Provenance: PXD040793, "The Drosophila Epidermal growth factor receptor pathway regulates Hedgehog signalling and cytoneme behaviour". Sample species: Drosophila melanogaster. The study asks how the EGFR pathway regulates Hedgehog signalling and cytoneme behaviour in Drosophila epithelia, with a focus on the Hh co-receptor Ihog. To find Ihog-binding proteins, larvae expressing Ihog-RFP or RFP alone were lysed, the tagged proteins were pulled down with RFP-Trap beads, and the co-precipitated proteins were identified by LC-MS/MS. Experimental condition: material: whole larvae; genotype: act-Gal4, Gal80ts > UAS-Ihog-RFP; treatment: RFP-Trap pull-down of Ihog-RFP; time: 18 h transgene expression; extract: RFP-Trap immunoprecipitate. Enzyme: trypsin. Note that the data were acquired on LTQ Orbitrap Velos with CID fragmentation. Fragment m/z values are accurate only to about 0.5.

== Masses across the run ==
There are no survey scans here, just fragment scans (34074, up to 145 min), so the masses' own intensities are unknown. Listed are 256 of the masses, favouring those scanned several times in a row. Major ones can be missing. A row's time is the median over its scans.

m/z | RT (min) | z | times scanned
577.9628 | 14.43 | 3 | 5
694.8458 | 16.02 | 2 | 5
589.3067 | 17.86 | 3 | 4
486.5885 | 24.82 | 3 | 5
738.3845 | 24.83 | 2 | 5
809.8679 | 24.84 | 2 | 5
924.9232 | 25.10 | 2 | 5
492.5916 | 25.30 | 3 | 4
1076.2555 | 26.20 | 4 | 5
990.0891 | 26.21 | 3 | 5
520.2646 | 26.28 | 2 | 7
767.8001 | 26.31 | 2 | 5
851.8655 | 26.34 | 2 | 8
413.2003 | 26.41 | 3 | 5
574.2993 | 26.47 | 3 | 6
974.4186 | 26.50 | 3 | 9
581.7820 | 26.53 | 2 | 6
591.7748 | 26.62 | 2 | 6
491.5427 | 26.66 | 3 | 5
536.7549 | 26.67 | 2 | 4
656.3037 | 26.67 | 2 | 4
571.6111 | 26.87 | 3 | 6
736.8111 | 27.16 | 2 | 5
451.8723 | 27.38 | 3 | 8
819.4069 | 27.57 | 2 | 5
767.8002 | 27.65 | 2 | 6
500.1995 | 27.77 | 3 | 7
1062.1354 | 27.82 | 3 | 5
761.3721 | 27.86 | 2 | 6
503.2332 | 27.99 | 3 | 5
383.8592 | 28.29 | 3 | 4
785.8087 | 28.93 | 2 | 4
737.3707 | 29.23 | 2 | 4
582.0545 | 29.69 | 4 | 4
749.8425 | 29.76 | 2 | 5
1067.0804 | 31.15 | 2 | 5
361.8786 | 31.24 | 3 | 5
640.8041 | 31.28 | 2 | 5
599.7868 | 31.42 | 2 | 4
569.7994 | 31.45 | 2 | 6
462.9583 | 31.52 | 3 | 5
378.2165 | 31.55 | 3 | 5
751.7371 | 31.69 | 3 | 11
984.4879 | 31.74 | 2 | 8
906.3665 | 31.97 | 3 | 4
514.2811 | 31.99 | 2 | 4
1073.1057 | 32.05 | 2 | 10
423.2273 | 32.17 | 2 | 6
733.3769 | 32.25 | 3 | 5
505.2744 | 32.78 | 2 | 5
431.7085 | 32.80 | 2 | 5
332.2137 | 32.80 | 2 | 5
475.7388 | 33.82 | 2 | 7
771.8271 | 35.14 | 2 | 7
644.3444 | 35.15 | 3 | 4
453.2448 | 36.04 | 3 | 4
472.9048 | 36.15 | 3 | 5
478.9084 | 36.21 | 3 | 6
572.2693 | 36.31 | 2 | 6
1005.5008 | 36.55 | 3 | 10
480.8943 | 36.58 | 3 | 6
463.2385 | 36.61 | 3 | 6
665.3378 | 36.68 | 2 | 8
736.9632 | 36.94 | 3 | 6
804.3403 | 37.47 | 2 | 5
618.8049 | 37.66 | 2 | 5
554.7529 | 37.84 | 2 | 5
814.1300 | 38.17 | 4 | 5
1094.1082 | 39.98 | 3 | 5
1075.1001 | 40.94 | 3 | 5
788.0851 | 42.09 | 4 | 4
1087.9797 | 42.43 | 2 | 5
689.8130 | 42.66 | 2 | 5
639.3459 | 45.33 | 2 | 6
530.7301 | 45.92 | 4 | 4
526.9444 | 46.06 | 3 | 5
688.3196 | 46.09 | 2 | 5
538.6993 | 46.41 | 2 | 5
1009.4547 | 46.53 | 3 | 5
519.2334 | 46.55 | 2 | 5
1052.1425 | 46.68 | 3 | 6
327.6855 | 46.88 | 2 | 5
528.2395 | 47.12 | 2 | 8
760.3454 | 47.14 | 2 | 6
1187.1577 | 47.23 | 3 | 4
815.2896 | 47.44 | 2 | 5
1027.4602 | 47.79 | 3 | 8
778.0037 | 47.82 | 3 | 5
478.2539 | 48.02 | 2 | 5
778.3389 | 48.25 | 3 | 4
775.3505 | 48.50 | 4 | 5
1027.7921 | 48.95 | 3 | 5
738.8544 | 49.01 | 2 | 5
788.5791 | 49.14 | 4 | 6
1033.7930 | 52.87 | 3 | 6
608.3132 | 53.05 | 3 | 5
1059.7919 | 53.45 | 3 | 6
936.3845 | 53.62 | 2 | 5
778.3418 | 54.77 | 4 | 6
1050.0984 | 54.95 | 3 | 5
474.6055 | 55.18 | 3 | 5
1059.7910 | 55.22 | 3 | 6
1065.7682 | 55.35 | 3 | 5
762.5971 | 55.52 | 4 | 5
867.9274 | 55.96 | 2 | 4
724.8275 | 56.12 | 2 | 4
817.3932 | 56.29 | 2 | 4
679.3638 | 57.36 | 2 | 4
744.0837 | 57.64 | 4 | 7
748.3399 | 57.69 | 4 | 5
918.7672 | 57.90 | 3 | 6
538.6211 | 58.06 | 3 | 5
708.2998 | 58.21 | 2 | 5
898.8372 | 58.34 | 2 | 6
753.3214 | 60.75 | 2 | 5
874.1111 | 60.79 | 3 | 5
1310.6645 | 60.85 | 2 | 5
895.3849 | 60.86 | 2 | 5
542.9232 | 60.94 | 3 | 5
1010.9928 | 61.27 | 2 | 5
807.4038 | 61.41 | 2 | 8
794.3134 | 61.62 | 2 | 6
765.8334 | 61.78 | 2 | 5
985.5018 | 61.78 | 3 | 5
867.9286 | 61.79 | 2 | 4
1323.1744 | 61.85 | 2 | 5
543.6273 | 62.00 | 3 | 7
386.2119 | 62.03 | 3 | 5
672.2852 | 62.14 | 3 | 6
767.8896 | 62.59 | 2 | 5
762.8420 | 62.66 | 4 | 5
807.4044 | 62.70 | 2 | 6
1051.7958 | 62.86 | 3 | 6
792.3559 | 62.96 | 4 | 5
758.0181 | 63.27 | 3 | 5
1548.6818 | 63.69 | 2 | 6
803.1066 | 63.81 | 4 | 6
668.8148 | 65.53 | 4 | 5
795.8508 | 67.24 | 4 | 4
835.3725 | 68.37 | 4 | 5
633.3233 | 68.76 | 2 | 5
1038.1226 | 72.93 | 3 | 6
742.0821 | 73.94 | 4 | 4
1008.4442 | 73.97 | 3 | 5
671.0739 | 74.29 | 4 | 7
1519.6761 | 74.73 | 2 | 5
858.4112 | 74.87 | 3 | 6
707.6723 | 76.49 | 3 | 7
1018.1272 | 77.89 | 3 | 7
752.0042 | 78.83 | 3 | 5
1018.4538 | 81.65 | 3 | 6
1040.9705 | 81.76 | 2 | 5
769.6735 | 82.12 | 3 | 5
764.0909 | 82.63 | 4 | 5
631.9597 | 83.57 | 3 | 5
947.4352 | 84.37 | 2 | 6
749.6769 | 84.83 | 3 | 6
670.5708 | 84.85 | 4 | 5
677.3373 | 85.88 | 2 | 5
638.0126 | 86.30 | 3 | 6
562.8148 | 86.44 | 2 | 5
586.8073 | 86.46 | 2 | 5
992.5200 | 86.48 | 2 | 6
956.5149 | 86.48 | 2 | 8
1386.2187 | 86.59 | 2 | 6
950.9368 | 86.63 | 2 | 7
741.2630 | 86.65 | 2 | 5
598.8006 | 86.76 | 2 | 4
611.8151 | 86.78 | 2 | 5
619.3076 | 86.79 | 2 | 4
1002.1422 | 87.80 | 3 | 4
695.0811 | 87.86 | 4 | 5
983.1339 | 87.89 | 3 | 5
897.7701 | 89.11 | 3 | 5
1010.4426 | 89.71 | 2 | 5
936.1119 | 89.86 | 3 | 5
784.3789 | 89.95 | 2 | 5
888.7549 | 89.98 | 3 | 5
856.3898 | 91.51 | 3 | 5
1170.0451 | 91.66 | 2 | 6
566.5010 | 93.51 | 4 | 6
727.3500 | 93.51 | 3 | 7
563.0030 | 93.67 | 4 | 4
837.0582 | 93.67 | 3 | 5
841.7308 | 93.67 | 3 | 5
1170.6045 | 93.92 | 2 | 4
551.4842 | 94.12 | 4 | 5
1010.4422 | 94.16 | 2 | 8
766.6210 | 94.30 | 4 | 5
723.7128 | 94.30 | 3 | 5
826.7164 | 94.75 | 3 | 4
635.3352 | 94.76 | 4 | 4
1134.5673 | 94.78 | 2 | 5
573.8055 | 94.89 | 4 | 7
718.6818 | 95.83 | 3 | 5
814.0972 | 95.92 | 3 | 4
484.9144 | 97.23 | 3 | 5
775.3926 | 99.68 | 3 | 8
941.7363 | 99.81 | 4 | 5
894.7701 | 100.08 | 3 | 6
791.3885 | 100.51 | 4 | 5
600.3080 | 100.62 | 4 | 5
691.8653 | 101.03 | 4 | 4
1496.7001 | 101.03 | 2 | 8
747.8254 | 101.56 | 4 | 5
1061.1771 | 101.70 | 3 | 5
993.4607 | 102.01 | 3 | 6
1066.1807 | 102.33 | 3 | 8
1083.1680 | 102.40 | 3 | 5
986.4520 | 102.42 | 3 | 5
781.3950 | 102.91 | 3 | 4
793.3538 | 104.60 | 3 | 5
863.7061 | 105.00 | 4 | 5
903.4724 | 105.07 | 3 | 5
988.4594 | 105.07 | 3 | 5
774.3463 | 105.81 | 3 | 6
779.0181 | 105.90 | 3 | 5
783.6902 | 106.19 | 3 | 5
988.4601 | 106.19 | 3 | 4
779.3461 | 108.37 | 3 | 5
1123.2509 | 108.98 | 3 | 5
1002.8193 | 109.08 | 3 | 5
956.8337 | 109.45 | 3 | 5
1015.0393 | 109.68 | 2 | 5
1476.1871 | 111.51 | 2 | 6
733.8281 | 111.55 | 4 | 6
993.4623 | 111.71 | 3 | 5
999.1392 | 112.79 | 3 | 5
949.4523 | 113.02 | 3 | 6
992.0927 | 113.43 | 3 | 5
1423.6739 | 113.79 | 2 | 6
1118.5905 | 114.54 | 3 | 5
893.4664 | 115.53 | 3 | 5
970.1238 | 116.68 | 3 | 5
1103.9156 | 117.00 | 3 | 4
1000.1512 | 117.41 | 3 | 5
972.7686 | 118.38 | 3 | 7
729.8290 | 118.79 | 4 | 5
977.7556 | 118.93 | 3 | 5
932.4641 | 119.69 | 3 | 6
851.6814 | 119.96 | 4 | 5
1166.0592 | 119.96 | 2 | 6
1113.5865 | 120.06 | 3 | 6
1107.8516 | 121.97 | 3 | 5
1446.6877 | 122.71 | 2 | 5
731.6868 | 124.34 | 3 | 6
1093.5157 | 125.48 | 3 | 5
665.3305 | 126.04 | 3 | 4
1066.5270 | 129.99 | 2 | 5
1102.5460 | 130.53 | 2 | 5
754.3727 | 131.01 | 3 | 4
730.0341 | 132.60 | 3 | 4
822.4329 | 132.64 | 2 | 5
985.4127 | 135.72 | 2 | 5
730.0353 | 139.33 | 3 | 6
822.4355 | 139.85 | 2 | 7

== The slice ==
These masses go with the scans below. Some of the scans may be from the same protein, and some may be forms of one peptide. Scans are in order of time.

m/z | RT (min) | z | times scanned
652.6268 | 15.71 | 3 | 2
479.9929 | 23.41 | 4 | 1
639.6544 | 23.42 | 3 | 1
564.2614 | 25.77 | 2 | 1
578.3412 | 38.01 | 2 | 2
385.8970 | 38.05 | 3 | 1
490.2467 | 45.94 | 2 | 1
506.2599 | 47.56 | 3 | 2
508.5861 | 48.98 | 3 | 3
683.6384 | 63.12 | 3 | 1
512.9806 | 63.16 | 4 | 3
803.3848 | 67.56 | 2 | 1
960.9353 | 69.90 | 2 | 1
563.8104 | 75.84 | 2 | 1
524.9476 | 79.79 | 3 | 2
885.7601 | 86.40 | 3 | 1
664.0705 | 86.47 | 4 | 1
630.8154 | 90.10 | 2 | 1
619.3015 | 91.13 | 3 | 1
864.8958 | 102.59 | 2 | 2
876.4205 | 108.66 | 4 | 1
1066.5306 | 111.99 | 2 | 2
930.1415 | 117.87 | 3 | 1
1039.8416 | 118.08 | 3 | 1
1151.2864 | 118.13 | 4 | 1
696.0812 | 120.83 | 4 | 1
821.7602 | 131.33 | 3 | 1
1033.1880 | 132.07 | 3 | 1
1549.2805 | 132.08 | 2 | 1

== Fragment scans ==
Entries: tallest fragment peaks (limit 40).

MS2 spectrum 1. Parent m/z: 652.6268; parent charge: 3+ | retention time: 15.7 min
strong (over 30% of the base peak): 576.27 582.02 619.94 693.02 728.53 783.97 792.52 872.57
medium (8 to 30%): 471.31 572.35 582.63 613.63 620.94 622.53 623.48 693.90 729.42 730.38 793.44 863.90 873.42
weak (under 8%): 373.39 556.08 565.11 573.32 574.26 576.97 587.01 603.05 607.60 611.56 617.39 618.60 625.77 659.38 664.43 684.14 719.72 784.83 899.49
Peptide candidates:
#1 VLC(cam)QAGAQQTHENGDDGR	high
Source protein: Dystrophin, isoforms A/C/F/G/H (Dys, Q9VDW6)
Fragment ions:
m/z 373.39: b3
m/z 572.35: b5
m/z 573.32: b5 isotope
m/z 582.02: y16 3+
m/z 619.94: y17 3+ or y11-H2O 2+
m/z 664.43: y12 2+
m/z 693.02: y13 2+
m/z 728.53: y14 2+
m/z 792.52: y15 2+
m/z 872.57: y16 2+
m/z 899.49: y8

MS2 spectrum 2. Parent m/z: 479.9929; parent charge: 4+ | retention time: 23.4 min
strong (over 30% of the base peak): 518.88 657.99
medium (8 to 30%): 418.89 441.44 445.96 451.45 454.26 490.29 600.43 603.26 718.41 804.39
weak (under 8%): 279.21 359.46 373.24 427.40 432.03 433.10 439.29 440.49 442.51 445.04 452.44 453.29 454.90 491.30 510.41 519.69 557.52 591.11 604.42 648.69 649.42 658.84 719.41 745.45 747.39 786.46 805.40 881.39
Peptide candidates:
#1 KRPQPDNAEYDINQTK	very high
Source protein: HL04814p (slf, Q8SZK9)
Fragment ions:
m/z 418.89: b7 2+
m/z 441.44: y7 2+
m/z 454.26: b8 2+
m/z 490.29: y4
m/z 491.30: y4 isotope
m/z 510.41: b4
m/z 518.88: b9 2+
m/z 600.43: b10 2+
m/z 603.26: y5
m/z 604.42: y5 isotope
m/z 657.99: b11 2+
m/z 718.41: y6
m/z 719.41: y6 isotope
m/z 881.39: y7

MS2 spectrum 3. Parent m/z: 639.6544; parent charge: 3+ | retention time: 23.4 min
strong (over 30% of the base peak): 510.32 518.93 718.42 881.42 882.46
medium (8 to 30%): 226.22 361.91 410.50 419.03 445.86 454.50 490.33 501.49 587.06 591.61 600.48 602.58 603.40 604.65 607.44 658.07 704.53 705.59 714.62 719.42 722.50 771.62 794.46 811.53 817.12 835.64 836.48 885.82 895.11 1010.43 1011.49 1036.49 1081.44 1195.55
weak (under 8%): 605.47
Same neutral mass as scan 2, at another charge and at about the same time. Recurring here: scan 2's b8 2+, b9 2+, b10 2+, b11 2+, y4, y5, y6 and y7.
Peptide candidates:
#1 KRPQPDNAEYDINQTK	very high
Source protein: HL04814p (slf, Q8SZK9)
Fragment ions:
m/z 361.91: b6 2+
m/z 419.03: b7 2+
m/z 454.50: b8 2+
m/z 490.33: y4
m/z 510.32: b4
m/z 518.93: b9 2+
m/z 600.48: b10 2+
m/z 603.40: y5
m/z 607.44: b5
m/z 658.07: b11 2+
m/z 704.53: y12 2+
m/z 714.62: b12 2+
m/z 718.42: y6
m/z 719.42: y6 isotope
m/z 722.50: b6
m/z 771.62: b13 2+
m/z 817.12: y14 2+
m/z 835.64: b14 2+
m/z 881.42: y7
m/z 882.46: y7 isotope
m/z 885.82: b15 2+ or y15-H2O 2+
m/z 895.11: y15 2+
m/z 1010.43: y8
m/z 1011.49: y8 isotope
m/z 1036.49: b9
m/z 1081.44: y9
m/z 1195.55: y10

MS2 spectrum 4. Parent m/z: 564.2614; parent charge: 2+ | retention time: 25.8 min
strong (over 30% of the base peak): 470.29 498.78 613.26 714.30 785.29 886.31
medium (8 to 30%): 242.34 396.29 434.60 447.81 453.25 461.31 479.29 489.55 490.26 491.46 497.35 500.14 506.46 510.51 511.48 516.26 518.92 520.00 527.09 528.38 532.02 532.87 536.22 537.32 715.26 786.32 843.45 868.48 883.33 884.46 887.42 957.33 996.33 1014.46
Peptide candidates:
#1 IGATATC(cam)YDR	very high
Source protein: Uncharacterized protein, isoform D (Dmel\CG18135, Q86BI9)
Fragment ions:
m/z 396.29: b5-H2O
m/z 453.25: y3
m/z 470.29: y8-H2O 2+
m/z 479.29: y8 2+
m/z 497.35: b6-H2O
m/z 498.78: y9-H2O 2+
m/z 613.26: y4
m/z 714.30: y5
m/z 715.26: y5 isotope
m/z 785.29: y6
m/z 786.32: y6 isotope
m/z 886.31: y7
m/z 887.42: y7 isotope
m/z 957.33: y8
m/z 1014.46: y9

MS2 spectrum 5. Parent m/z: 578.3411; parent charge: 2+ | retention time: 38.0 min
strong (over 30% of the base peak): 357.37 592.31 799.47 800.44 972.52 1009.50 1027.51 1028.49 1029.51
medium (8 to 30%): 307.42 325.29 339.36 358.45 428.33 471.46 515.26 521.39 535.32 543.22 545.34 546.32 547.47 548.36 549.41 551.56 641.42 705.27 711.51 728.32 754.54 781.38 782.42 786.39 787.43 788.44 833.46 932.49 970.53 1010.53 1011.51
Peptide candidates:
#1 KGSELNVAPLK	very high
Source protein: Carbonic anhydrase (CAH1, Q9V396)
Fragment ions:
m/z 339.36: y3-H2O
m/z 357.37: y3
m/z 358.45: y3 isotope
m/z 428.33: y4
m/z 515.26: b5
m/z 641.42: y6
m/z 711.51: b7-NH3
m/z 728.32: b7
m/z 754.54: y7
m/z 781.38: b8-H2O
m/z 782.42: b8-NH3
m/z 799.47: b8
m/z 800.44: b8 isotope
m/z 970.53: y9
m/z 1009.50: b10
m/z 1010.53: b10 isotope
m/z 1027.51: y10
m/z 1028.49: y10 isotope

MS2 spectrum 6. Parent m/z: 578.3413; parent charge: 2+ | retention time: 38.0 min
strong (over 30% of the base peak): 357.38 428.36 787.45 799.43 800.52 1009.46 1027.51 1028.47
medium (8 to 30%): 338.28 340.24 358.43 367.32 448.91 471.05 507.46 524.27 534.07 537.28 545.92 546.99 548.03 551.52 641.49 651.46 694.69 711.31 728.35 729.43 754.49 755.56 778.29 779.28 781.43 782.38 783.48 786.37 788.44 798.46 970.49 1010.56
Same precursor as scan 5 and at about the same time. The peaks in common include that scan's b8, b10, y3, y4, y6, y7, y9 and y10.
Peptide candidates:
#1 KGSELNVAPLK	very high
Source protein: Carbonic anhydrase (CAH1, Q9V396)
Fragment ions:
m/z 340.24: y3-NH3
m/z 357.38: y3
m/z 358.43: y3 isotope
m/z 428.36: y4
m/z 448.91: b9 2+
m/z 641.49: y6
m/z 711.31: b7-NH3
m/z 728.35: b7
m/z 729.43: b7 isotope
m/z 754.49: y7
m/z 755.56: y7 isotope
m/z 781.43: b8-H2O
m/z 782.38: b8-NH3
m/z 783.48: b8-NH3 isotope
m/z 799.43: b8
m/z 800.52: b8 isotope
m/z 970.49: y9
m/z 1009.46: b10
m/z 1010.56: b10 isotope
m/z 1027.51: y10
m/z 1028.47: y10 isotope

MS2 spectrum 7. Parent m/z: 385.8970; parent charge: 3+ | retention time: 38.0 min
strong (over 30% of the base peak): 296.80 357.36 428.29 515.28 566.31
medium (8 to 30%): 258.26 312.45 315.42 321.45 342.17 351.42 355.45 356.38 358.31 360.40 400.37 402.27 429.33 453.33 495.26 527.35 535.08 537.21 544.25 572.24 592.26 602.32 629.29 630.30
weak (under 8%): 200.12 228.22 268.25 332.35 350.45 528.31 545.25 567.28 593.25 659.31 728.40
The same neutral mass as scan 6, in a different charge state and at about the same time. The peaks in common include scan 6's b7, y3 and y4.
Peptide candidates:
#1 KGSELNVAPLK	very high
Source protein: Carbonic anhydrase (CAH1, Q9V396)
Fragment ions:
m/z 258.26: b5 2+
m/z 315.42: b6 2+
m/z 321.45: y6 2+
m/z 357.36: y3
m/z 358.31: y3 isotope
m/z 400.37: b8 2+
m/z 402.27: b4
m/z 428.29: y4
m/z 429.33: y4 isotope
m/z 515.28: b5
m/z 527.35: y5
m/z 629.29: b6
m/z 728.40: b7

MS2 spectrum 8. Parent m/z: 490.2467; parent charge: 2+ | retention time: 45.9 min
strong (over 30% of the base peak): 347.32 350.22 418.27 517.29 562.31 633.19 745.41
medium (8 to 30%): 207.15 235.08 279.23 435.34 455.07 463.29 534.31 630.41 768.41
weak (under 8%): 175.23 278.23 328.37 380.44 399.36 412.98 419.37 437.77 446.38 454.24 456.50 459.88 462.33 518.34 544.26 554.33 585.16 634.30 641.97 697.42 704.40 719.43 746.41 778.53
Peptide candidates:
#1 AYDLVAGDR	very high
Source protein: Glycerol-3-phosphate dehydrogenase (Gpo1, Q7K569)
Fragment ions:
m/z 175.23: y1
m/z 207.15: a2
m/z 235.08: b2
m/z 347.32: y3
m/z 350.22: b3
m/z 418.27: y4
m/z 419.37: y4 isotope
m/z 435.34: a4
m/z 455.07: y8 2+
m/z 463.29: b4
m/z 517.29: y5
m/z 518.34: y5 isotope
m/z 534.31: a5
m/z 544.26: b5-H2O
m/z 562.31: b5
m/z 630.41: y6
m/z 745.41: y7
m/z 746.41: y7 isotope

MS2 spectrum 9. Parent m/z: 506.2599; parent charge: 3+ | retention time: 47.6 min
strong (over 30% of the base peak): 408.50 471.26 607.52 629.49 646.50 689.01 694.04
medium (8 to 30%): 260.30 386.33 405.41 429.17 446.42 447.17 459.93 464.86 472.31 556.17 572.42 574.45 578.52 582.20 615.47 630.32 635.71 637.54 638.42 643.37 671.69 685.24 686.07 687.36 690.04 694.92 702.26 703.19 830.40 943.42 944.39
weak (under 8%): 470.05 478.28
Peptide candidates:
#1 EEDEAKARQEALK	moderate
Source protein: RING-type E3 ubiquitin transferase (CG11414, Q8IGT4), if the peptide is right
Fragment ions:
m/z 260.30: y2
m/z 408.50: y7 2+
m/z 556.17: b5-H2O
m/z 572.42: y10 2+
m/z 629.49: b11 2+
m/z 694.04: y12 2+
m/z 702.26: b6
m/z 943.42: y8
m/z 944.39: y8 isotope

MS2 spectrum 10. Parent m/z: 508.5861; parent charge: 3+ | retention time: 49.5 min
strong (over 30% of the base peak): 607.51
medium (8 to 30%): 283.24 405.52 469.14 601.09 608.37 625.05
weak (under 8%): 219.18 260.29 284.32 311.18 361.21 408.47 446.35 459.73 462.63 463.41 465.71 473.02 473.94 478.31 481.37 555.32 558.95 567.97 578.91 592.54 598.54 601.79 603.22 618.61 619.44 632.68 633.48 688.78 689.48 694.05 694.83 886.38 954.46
Peptide candidates: no reliable match

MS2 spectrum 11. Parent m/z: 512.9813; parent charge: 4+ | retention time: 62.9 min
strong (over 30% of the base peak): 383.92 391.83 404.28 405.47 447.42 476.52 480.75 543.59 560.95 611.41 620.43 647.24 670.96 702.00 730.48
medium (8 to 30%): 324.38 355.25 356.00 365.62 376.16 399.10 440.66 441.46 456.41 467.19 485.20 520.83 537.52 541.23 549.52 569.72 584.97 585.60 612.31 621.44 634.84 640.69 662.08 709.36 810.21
Peptide candidates:
#1 (ac)-SHHWGYTEENGPAHWAK	very high
Source protein: Carbonic anhydrase (CAH1, Q9V396)
Fragment ions:
m/z 324.38: b5 2+
m/z 355.25: y6 2+
m/z 376.16: a3
m/z 383.92: y7 2+
m/z 404.28: y3
m/z 440.66: y8 2+
m/z 456.41: b7 2+
m/z 520.83: b8 2+
m/z 541.23: y4
m/z 549.52: y14 3+ or b14 3+
m/z 569.72: y10 2+
m/z 585.60: b9 2+
m/z 611.41: b15 3+ or y11-H2O 2+
m/z 620.43: y11 2+
m/z 647.24: b5
m/z 670.96: b11 2+
m/z 702.00: y12 2+
m/z 709.36: y6
m/z 730.48: y13 2+
m/z 810.21: b6

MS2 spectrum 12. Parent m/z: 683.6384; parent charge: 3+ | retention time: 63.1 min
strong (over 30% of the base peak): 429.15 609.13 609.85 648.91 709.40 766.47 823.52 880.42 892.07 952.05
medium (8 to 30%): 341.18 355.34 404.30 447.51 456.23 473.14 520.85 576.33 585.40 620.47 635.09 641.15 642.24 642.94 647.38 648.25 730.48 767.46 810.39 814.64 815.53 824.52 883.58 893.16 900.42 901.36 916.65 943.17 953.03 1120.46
The same neutral mass as scan 11, at another charge and at about the same time. Recurring here: scan 11's b7 2+, b8 2+, b9 2+, y3, y6, y6 2+, y11 2+ and y13 2+.
Peptide candidates:
#1 (ac)-SHHWGYTEENGPAHWAK	very high
Source protein: Carbonic anhydrase (CAH1, Q9V396)
Fragment ions:
m/z 355.34: y6 2+
m/z 404.30: y3
m/z 456.23: b7 2+
m/z 520.85: b8 2+
m/z 576.33: b9-H2O 2+
m/z 585.40: b9 2+
m/z 620.47: y11 2+
m/z 647.38: b5
m/z 709.40: y6
m/z 730.48: y13 2+
m/z 766.47: y7
m/z 767.46: y7 isotope
m/z 810.39: b6
m/z 814.64: b14-H2O 2+ or y14-H2O 2+
m/z 823.52: b14 2+ or y14 2+
m/z 880.42: y8
m/z 892.07: y15 2+
m/z 916.65: b15 2+
m/z 943.17: b16-H2O 2+
m/z 952.05: b16 2+

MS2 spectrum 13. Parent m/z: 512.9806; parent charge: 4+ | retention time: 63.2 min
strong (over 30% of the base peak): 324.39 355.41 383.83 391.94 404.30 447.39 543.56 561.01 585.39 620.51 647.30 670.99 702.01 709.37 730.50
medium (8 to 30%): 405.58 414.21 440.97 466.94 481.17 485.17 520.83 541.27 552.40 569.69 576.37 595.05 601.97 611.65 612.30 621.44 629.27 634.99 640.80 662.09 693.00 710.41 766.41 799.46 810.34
The same neutral mass as scan 12, at another charge and at about the same time. The peaks in common include scan 12's b8 2+, b9 2+, y3, y6, y6 2+, y7, y11 2+ and y13 2+.
Peptide candidates:
#1 (ac)-SHHWGYTEENGPAHWAK	very high
Source protein: Carbonic anhydrase (CAH1, Q9V396)
Fragment ions:
m/z 324.39: b5 2+
m/z 355.41: y6 2+
m/z 383.83: y7 2+
m/z 404.30: y3
m/z 414.21: y11 3+
m/z 440.97: y8 2+
m/z 520.83: b8 2+
m/z 541.27: y4
m/z 569.69: y10 2+
m/z 576.37: b9-H2O 2+
m/z 585.39: b9 2+
m/z 612.30: y5
m/z 620.51: y11 2+
m/z 629.27: b5-H2O
m/z 647.30: b5
m/z 670.99: b11 2+
m/z 693.00: y12-H2O 2+
m/z 702.01: y12 2+
m/z 709.37: y6
m/z 710.41: y6 isotope
m/z 730.50: y13 2+
m/z 766.41: y7
m/z 810.34: b6

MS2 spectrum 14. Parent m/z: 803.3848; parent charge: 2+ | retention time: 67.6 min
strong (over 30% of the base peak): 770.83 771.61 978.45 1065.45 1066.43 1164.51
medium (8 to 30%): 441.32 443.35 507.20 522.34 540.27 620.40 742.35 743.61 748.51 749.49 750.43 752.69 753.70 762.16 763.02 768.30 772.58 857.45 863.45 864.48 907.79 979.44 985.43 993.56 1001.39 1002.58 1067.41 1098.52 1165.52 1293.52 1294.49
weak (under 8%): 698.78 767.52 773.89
Peptide candidates:
#1 TPIEVSDDQLNAM(ox)R isolated at M+1	very high
Source protein: Carbonic anhydrase (CAH1, Q9V396)
Fragment ions:
m/z 441.32: b4
m/z 507.20: y4
m/z 522.34: b5-H2O
m/z 540.27: b5
m/z 620.40: y5
m/z 742.35: b7
m/z 748.51: y6
m/z 857.45: b8
m/z 863.45: y7
m/z 978.45: y8
m/z 979.44: y8 isotope
m/z 985.43: b9
m/z 1065.45: y9
m/z 1066.43: y9 isotope
m/z 1098.52: b10
m/z 1164.51: y10
m/z 1165.52: y10 isotope
m/z 1293.52: y11
m/z 1294.49: y11 isotope

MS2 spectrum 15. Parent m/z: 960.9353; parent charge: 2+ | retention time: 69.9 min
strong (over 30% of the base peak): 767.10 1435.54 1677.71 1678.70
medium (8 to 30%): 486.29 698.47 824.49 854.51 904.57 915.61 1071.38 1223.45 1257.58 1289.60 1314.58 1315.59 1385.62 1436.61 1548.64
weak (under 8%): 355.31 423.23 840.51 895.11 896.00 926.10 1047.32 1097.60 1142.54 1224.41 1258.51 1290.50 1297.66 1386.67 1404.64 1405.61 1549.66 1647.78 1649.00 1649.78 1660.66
Peptide candidates:
#1 IC(cam)DFAGC(cam)ENRPDLEPK	very high
Source protein: HL04814p (slf, Q8SZK9)
Fragment ions:
m/z 355.31: y3-H2O
m/z 486.29: y4
m/z 698.47: y6
m/z 767.10: y13 2+
m/z 824.49: y14 2+ or b7
m/z 854.51: y7
m/z 904.57: y15 2+
m/z 1097.60: y9
m/z 1223.45: b10
m/z 1224.41: b10 isotope
m/z 1257.58: y10
m/z 1258.51: y10 isotope
m/z 1297.66: y11-NH3
m/z 1314.58: y11
m/z 1315.59: y11 isotope
m/z 1385.62: y12
m/z 1386.67: y12 isotope
m/z 1435.54: b12
m/z 1436.61: b12 isotope
m/z 1548.64: b13
m/z 1549.66: b13 isotope
m/z 1647.78: y14
m/z 1649.78: a14
m/z 1660.66: b14-NH3
m/z 1677.71: b14
m/z 1678.70: b14 isotope

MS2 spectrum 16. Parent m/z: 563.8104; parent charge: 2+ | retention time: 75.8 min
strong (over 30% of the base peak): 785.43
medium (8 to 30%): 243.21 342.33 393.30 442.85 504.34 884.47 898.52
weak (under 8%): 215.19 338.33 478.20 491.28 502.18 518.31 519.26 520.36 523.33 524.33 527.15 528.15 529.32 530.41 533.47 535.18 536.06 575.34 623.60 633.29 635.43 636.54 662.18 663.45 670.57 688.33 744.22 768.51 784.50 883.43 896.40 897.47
Peptide candidates:
#1 LEVPLAAEER	very high
Source protein: Uncharacterized protein, isoform D (Dmel\CG18135, Q86BI9)
Fragment ions:
m/z 215.19: a2
m/z 243.21: b2
m/z 342.33: b3
m/z 393.30: y7 2+
m/z 442.85: y8 2+
m/z 504.34: y4
m/z 575.34: y5
m/z 688.33: y6
m/z 768.51: y7-NH3
m/z 785.43: y7
m/z 884.47: y8

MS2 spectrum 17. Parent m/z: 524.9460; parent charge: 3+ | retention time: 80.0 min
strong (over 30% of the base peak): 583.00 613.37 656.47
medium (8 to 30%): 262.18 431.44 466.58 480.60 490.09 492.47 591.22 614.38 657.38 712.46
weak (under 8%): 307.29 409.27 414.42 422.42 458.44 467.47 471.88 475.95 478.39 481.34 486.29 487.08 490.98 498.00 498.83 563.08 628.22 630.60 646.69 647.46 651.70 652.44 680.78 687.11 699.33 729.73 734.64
Peptide candidates:
#1 NM(ox)FLTTHVPALANK	very high
Source protein: HL04814p (slf, Q8SZK9)
Fragment ions:
m/z 262.18: b2
m/z 409.27: b3
m/z 431.44: b7 2+
m/z 475.95: y9 2+
m/z 480.60: b8 2+
m/z 583.00: y11 2+
m/z 613.37: y6
m/z 614.38: y6 isotope
m/z 656.47: y12 2+
m/z 712.46: y7

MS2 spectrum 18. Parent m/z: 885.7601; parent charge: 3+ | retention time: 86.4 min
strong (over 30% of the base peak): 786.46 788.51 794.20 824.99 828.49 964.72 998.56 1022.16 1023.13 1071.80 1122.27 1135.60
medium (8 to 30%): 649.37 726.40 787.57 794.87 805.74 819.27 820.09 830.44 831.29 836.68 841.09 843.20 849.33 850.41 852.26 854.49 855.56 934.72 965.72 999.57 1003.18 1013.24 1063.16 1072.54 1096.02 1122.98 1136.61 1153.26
Peptide candidates:
#1 GSEHTVDGVSYSGELHLVHWNTTK isolated at M+2	high
Source protein: Carbonic anhydrase (CAH1, Q9V396)
Fragment ions:
m/z 649.37: y5
m/z 726.40: b7
m/z 786.46: y6
m/z 794.20: y21 3+
m/z 828.49: b16 2+
m/z 843.20: y14 2+
m/z 934.72: b18 2+
m/z 964.72: y17 2+
m/z 998.56: y8
m/z 1003.18: b19 2+
m/z 1022.16: y18 2+
m/z 1071.80: y19 2+
m/z 1096.02: b20 2+
m/z 1122.27: y20 2+
m/z 1135.60: y9
m/z 1136.61: y9 isotope
m/z 1153.26: b21 2+

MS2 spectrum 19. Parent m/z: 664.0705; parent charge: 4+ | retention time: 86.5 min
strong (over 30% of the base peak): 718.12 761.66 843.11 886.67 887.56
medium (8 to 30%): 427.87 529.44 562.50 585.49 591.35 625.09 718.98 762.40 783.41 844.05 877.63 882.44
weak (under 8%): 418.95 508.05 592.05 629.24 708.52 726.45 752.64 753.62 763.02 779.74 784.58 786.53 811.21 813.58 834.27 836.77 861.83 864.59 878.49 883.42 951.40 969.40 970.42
Peptide candidates:
#1 GSEHTVDGVSYSGELHLVHWNTTK	high
Source protein: Carbonic anhydrase (CAH1, Q9V396)
Fragment ions:
m/z 562.50: y14 3+
m/z 591.35: y15 3+
m/z 625.09: y10 2+
m/z 718.12: y12 2+
m/z 726.45: b7
m/z 761.66: y13 2+
m/z 783.41: b8
m/z 784.58: b8 isotope
m/z 786.53: y6
m/z 843.11: y14 2+
m/z 877.63: y15-H2O 2+
m/z 882.44: b9
m/z 883.42: b9 isotope
m/z 886.67: y15 2+
m/z 951.40: b10-H2O
m/z 969.40: b10

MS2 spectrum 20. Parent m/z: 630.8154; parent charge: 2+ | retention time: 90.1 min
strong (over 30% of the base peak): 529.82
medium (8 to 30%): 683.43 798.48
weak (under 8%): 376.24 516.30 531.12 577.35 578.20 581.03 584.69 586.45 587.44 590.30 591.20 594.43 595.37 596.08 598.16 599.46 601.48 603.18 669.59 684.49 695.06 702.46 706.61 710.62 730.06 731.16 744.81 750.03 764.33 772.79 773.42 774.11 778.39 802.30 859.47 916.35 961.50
Peptide candidates:
#1 SDPYDPLQGIR	very high
Source protein: Beta-glucuronidase (betaGlu, Q9V9T9)
Fragment ions:
m/z 529.82: y9 2+
m/z 578.20: b5
m/z 586.45: y5
m/z 683.43: y6
m/z 684.49: y6 isotope
m/z 798.48: y7
m/z 916.35: b8
m/z 961.50: y8

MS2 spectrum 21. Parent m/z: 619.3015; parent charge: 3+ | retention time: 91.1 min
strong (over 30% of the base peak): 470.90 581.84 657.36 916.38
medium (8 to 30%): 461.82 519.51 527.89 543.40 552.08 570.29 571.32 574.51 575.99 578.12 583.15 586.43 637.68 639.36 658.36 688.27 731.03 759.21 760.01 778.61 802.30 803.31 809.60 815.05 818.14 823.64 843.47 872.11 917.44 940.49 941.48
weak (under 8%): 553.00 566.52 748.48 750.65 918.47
Peptide candidates:
#1 IPQGWGYNPWSQTGHK	very high
Source protein: HL04814p (slf, Q8SZK9)
Fragment ions:
m/z 470.90: y8 2+
m/z 527.89: y9 2+
m/z 570.29: y5
m/z 581.84: y15 3+
m/z 639.36: b6
m/z 657.36: y6
m/z 658.36: y6 isotope
m/z 731.03: y12 2+
m/z 802.30: b7
m/z 823.64: y14 2+
m/z 843.47: y7
m/z 872.11: y15 2+
m/z 916.38: b8
m/z 917.44: b8 isotope
m/z 940.49: y8
m/z 941.48: y8 isotope

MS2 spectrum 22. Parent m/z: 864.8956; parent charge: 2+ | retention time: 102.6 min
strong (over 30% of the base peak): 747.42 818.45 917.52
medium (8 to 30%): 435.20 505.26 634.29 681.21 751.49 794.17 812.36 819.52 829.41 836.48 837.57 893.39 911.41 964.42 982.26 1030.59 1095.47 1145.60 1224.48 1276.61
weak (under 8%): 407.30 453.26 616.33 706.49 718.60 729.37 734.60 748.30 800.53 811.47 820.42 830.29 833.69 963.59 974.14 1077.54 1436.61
Peptide candidates:
#1 EYC(cam)MDLVALETQEK	very high
Source protein: HL04814p (slf, Q8SZK9)
Fragment ions:
m/z 435.20: b3-H2O
m/z 453.26: b3
m/z 505.26: y4
m/z 616.33: y5-H2O
m/z 634.29: y5
m/z 681.21: b5-H2O
m/z 729.37: y6-H2O
m/z 747.42: y6
m/z 748.30: y6 isotope
m/z 794.17: b6-H2O
m/z 812.36: b6
m/z 818.45: y7
m/z 819.52: y7 isotope
m/z 893.39: b7-H2O
m/z 911.41: b7
m/z 917.52: y8
m/z 964.42: b8-H2O
m/z 982.26: b8
m/z 1030.59: y9
m/z 1077.54: b9-H2O
m/z 1095.47: b9
m/z 1145.60: y10
m/z 1224.48: b10
m/z 1276.61: y11

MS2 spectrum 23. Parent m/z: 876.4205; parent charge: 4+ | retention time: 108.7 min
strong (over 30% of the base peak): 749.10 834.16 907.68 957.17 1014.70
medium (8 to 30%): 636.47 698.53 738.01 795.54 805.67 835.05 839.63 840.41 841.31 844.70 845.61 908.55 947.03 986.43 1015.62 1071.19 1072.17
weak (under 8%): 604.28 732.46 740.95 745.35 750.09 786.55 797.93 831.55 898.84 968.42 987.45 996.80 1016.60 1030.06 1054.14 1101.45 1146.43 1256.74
Peptide candidates:
#1 SLGPC(cam)TELQC(cam)SQ(deam)LDVFGITSDNSDLKPQVHR	very low
#2 SLGPC(cam)TELQC(cam)SQLDVFGITSDN(deam)SDLKPQVHR	very low
#3 SLGPC(cam)TELQC(cam)SQLDVFGITSDNSDLKPQVHR isolated at M+1	very low
#4 SLGPC(cam)TELQ(deam)C(cam)SQLDVFGITSDNSDLKPQVHR	very low
Source protein: Uncharacterized protein, isoform D (Dmel\CG18135, Q86BI9), if the peptide is right
Fragment ions under the best match:
m/z 636.47: y5
m/z 698.53: y12 2+
m/z 745.35: b7
m/z 749.10: y13 2+
m/z 786.55: y21 3+
m/z 805.67: y14 2+
m/z 834.16: y15 2+
m/z 840.41: b8-H2O
m/z 841.31: b8-H2O isotope
m/z 845.61: b15 2+
m/z 907.68: y16 2+
m/z 957.17: y17 2+
m/z 968.42: b9-H2O
m/z 986.43: b9
m/z 987.45: b9 isotope
m/z 1014.70: y18 2+
m/z 1071.19: y19 2+
m/z 1146.43: b10

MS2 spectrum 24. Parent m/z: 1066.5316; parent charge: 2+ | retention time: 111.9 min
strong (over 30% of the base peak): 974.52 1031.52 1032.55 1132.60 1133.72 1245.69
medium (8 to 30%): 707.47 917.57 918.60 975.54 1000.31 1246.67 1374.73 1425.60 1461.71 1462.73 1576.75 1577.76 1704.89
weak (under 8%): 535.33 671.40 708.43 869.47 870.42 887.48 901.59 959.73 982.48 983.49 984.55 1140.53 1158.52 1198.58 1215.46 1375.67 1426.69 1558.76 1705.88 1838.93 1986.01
Peptide candidates:
#1 VDVNGADSELTGGPLGDQIFK	very high
Source protein: Carbonic anhydrase (CAH1, Q9V396)
Fragment ions:
m/z 535.33: y4
m/z 671.40: b7
m/z 707.47: y6
m/z 708.43: y6 isotope
m/z 869.47: b9-H2O
m/z 887.48: b9
m/z 917.57: y8
m/z 918.60: y8 isotope
m/z 959.73: y19 2+
m/z 974.52: y9
m/z 975.54: y9 isotope
m/z 982.48: b10-H2O
m/z 1000.31: b10
m/z 1031.52: y10
m/z 1032.55: y10 isotope
m/z 1132.60: y11
m/z 1133.72: y11 isotope
m/z 1140.53: b12-H2O
m/z 1158.52: b12
m/z 1198.58: b13-NH3
m/z 1215.46: b13
m/z 1245.69: y12
m/z 1246.67: y12 isotope
m/z 1374.73: y13
m/z 1375.67: y13 isotope
m/z 1425.60: b15
m/z 1426.69: b15 isotope
m/z 1461.71: y14
m/z 1462.73: y14 isotope
m/z 1558.76: y15-H2O
m/z 1576.75: y15
m/z 1577.76: y15 isotope
m/z 1704.89: y17
m/z 1705.88: y17 isotope
m/z 1838.93: b19
m/z 1986.01: b20

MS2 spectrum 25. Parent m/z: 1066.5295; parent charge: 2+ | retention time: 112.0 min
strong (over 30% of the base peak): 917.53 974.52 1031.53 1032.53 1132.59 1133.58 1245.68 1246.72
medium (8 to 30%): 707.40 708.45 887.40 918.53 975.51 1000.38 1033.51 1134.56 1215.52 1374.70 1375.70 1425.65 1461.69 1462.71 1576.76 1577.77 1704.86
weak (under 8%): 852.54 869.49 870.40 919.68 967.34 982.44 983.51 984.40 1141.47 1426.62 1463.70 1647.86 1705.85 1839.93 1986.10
The same precursor as scan 24 and at about the same time. The peaks in common include that scan's y9, y10, y11, y12, y13, y14, y15 and y17.
Peptide candidates:
#1 VDVNGADSELTGGPLGDQIFK	very high
Source protein: Carbonic anhydrase (CAH1, Q9V396)
Fragment ions:
m/z 707.40: y6
m/z 708.45: y6 isotope
m/z 869.49: b9-H2O
m/z 887.40: b9
m/z 917.53: y8
m/z 918.53: y8 isotope
m/z 974.52: y9
m/z 975.51: y9 isotope
m/z 982.44: b10-H2O
m/z 1000.38: b10
m/z 1031.53: y10
m/z 1032.53: y10 isotope
m/z 1132.59: y11
m/z 1133.58: y11 isotope
m/z 1141.47: b12-NH3
m/z 1215.52: b13
m/z 1245.68: y12
m/z 1246.72: y12 isotope
m/z 1374.70: y13
m/z 1375.70: y13 isotope
m/z 1425.65: b15
m/z 1426.62: b15 isotope
m/z 1461.69: y14
m/z 1462.71: y14 isotope
m/z 1576.76: y15
m/z 1577.77: y15 isotope
m/z 1647.86: y16
m/z 1704.86: y17
m/z 1705.85: y17 isotope
m/z 1986.10: b20

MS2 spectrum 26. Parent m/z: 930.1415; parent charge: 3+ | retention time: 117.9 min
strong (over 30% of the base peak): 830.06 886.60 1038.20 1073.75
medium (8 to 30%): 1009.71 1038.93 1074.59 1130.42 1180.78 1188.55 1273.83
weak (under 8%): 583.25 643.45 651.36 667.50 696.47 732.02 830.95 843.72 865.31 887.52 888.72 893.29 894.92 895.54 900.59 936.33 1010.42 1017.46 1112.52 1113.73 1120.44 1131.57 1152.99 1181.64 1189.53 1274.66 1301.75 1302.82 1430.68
Peptide candidates:
#1 IEGETLAGFVLPVEGRPQEFAVGC(cam)GR	high
Source protein: Regucalcin (regucalcin-RD, C6TP78)
Fragment ions:
m/z 643.45: b6
m/z 696.47: b7-H2O
m/z 732.02: y13 2+
m/z 830.06: y15 2+
m/z 886.60: y16 2+
m/z 895.54: y8
m/z 900.59: b9-H2O
m/z 936.33: y17 2+
m/z 1009.71: y18 2+
m/z 1017.46: b10
m/z 1038.20: y19 2+
m/z 1073.75: y20 2+
m/z 1120.44: y10
m/z 1130.42: y21 2+ or b11
m/z 1180.78: y22 2+
m/z 1273.83: y24 2+

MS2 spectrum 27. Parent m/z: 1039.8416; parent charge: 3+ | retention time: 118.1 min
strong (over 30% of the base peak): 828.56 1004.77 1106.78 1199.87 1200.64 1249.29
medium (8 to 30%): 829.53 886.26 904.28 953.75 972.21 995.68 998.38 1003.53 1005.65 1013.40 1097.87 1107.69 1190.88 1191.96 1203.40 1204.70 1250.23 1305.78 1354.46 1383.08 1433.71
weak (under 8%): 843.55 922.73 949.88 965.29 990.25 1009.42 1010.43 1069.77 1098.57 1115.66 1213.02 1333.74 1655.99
Peptide candidates: unknown

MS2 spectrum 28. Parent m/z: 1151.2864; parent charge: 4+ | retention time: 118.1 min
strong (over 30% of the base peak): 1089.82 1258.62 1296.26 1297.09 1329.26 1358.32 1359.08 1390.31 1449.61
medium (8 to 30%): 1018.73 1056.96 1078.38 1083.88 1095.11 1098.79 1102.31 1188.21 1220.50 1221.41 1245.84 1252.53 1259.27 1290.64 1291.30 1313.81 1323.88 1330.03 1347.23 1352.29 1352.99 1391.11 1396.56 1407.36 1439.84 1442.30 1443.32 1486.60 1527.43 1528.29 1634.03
Peptide candidates:
#1 EQC(cam)LSVLNNVYNDGIAWHDVAC(cam)YHEKPVIC(cam)EDNEELLR	high
Source protein: HL04814p (slf, Q8SZK9)
Fragment ions:
m/z 1018.73: y25 3+
m/z 1095.11: y27 3+
m/z 1220.50: y30 3+
m/z 1258.62: y31 3+
m/z 1290.64: y10
m/z 1296.26: y32 3+
m/z 1313.81: y21 2+
m/z 1329.26: y33 3+
m/z 1358.32: y34 3+ or b34 3+
m/z 1442.30: y23 2+
m/z 1486.60: y12
m/z 1527.43: y25 2+

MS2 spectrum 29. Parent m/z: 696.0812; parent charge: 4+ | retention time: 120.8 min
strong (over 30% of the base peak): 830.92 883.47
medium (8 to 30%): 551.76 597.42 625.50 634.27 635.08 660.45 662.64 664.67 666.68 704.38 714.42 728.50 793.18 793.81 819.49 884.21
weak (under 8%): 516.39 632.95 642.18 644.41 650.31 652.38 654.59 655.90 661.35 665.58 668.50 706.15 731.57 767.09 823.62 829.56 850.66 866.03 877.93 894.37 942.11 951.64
Peptide candidates: no reliable match

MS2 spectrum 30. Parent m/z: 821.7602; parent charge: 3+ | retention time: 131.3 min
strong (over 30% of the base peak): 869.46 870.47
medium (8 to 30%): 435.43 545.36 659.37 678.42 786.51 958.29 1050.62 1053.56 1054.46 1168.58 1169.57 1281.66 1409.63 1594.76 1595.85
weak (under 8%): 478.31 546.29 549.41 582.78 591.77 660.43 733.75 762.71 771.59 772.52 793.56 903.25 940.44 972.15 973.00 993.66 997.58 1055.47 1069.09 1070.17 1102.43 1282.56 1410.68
Peptide candidates:
#1 GPPILAEDFLDIQGQPINPWSR	very high
Source protein: V-type proton ATPase subunit B (Vha55, P31409)
Fragment ions:
m/z 435.43: y7 2+
m/z 478.31: b5
m/z 545.36: y4
m/z 546.29: y4 isotope
m/z 549.41: b6
m/z 591.77: y10 2+
m/z 659.37: y5
m/z 678.42: b7
m/z 733.75: b14 2+
m/z 762.71: y13 2+
m/z 793.56: b8
m/z 869.46: y7
m/z 870.47: y7 isotope
m/z 903.25: b17 2+
m/z 940.44: b9
m/z 958.29: y16 2+
m/z 993.66: y17 2+
m/z 997.58: y8
m/z 1053.56: b10
m/z 1054.46: y9
m/z 1055.47: y9 isotope
m/z 1168.58: b11
m/z 1169.57: b11 isotope
m/z 1281.66: b12
m/z 1282.56: b12 isotope
m/z 1409.63: b13
m/z 1594.76: b15
m/z 1595.85: b15 isotope

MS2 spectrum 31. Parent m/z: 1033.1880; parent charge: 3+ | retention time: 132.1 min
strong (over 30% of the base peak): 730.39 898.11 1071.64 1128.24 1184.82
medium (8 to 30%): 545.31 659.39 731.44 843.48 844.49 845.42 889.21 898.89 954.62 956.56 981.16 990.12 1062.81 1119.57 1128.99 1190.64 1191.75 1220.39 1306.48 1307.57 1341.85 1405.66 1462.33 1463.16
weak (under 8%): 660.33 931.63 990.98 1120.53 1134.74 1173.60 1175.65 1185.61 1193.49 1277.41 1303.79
Peptide candidates:
#1 VPAFETAEGQYLSESNAIAYLLANEQLR	very high
Source protein: Elongation factor 1-gamma (eEF1gamma, Q9NJH0)
Fragment ions:
m/z 545.31: y4
m/z 659.39: y5
m/z 660.33: y5 isotope
m/z 730.39: y6
m/z 731.44: y6 isotope
m/z 843.48: y7
m/z 844.49: y7 isotope
m/z 898.11: b17 2+
m/z 954.62: b18 2+
m/z 956.56: y8
m/z 981.16: b19-H2O 2+
m/z 990.12: b19 2+
m/z 1071.64: b20 2+
m/z 1119.57: y9
m/z 1120.53: y9 isotope
m/z 1128.24: b21 2+
m/z 1173.60: y10-NH3
m/z 1184.82: b22 2+
m/z 1190.64: y10
m/z 1193.49: b11
m/z 1220.39: b23 2+
m/z 1303.79: y11
m/z 1341.85: b25 2+
m/z 1405.66: b26 2+
m/z 1462.33: b27 2+

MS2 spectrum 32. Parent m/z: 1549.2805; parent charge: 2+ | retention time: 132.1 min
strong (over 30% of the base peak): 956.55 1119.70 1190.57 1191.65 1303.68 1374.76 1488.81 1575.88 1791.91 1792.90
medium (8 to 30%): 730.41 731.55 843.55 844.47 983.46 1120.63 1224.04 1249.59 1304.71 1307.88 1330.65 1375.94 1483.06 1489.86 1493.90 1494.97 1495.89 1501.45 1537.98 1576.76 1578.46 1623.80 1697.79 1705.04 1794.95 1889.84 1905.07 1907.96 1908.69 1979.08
Same neutral mass as scan 31, in a different charge state and at about the same time. Shared peaks include that scan's y6, y7, y8, y9, y10 and y11.
Peptide candidates:
#1 VPAFETAEGQYLSESNAIAYLLANEQLR	high
Source protein: Elongation factor 1-gamma (eEF1gamma, Q9NJH0)
Fragment ions:
m/z 730.41: y6
m/z 843.55: y7
m/z 844.47: y7 isotope
m/z 956.55: y8
m/z 1119.70: y9
m/z 1120.63: y9 isotope
m/z 1190.57: y10
m/z 1191.65: y10 isotope
m/z 1303.68: y11
m/z 1304.71: y11 isotope
m/z 1374.76: y12
m/z 1375.94: y12 isotope
m/z 1488.81: y13
m/z 1489.86: y13 isotope
m/z 1575.88: y14
m/z 1576.76: y14 isotope
m/z 1705.04: y15
m/z 1791.91: y16
m/z 1792.90: y16 isotope
m/z 1794.95: b17
m/z 1889.84: b18-H2O
m/z 1905.07: y17
m/z 1907.96: b18
m/z 1979.08: b19

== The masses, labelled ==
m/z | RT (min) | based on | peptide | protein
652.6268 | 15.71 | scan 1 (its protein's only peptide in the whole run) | VLC(cam)QAGAQQTHENGDDGR | Dys (rests on one peptide)
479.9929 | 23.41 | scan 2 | KRPQPDNAEYDINQTK | slf
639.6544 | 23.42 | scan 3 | KRPQPDNAEYDINQTK | slf
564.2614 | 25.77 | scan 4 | IGATATC(cam)YDR | Uncharacterized protein, isoform D (Q86BI9)
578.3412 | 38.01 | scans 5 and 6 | KGSELNVAPLK | CAH1
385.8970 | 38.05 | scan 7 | KGSELNVAPLK | CAH1
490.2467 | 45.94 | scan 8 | AYDLVAGDR | Gpo1
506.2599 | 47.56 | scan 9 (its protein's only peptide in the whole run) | EEDEAKARQEALK (uncertain) | RING-type E3 ubiquitin transferase (Q8IGT4), if the peptide is right (rests on one peptide)
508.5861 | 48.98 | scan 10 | unknown | -
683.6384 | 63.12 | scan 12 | (ac)-SHHWGYTEENGPAHWAK | CAH1
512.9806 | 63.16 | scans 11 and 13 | (ac)-SHHWGYTEENGPAHWAK | CAH1
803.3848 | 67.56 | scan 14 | TPIEVSDDQLNAM(ox)R isolated at M+1 | CAH1
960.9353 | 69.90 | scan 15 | IC(cam)DFAGC(cam)ENRPDLEPK | slf
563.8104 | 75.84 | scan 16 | LEVPLAAEER | Uncharacterized protein, isoform D (Q86BI9)
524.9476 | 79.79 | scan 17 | NM(ox)FLTTHVPALANK | slf
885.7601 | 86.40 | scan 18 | GSEHTVDGVSYSGELHLVHWNTTK isolated at M+2 | CAH1
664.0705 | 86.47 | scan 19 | GSEHTVDGVSYSGELHLVHWNTTK | CAH1
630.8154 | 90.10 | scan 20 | SDPYDPLQGIR | betaGlu
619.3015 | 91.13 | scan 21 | IPQGWGYNPWSQTGHK | slf
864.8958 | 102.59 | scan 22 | EYC(cam)MDLVALETQEK | slf
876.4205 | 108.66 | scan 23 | SLGPC(cam)TELQC(cam)SQ(deam)LDVFGITSDNSDLKPQVHR (only a guess) | Uncharacterized protein, isoform D (Q86BI9), if the peptide is right
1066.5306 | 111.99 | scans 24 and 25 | VDVNGADSELTGGPLGDQIFK | CAH1
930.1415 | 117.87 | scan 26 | IEGETLAGFVLPVEGRPQEFAVGC(cam)GR | regucalcin-RD
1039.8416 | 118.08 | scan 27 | unknown | -
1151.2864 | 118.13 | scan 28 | EQC(cam)LSVLNNVYNDGIAWHDVAC(cam)YHEKPVIC(cam)EDNEELLR | slf
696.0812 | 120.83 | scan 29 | unknown | -
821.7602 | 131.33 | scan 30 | GPPILAEDFLDIQGQPINPWSR | Vha55
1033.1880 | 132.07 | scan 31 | VPAFETAEGQYLSESNAIAYLLANEQLR | eEF1gamma
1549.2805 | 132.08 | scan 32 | VPAFETAEGQYLSESNAIAYLLANEQLR | eEF1gamma

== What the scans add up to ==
- Scans 2, 3, 15, 17, 21, 22 and 28: 6 peptides of HL04814p (slf, Q8SZK9). These scans cover residues 55-68, 81-94, 116-131 and 151-220 of its 231 residues.
- Scans 4 and 16: 2 peptides of Uncharacterized protein, isoform D (Dmel\CG18135, Q86BI9). These scans cover residues 177-186 and 732-741 of its 770 residues. Scan 23 may belong here too.
- Scans 5, 6, 7, 11, 12, 13, 14, 18, 19, 24 and 25: 5 peptides of Carbonic anhydrase (CAH1, Q9V396). These scans cover residues 2-18, 40-50, 70-90, 105-128 and 216-229 of its 270 residues.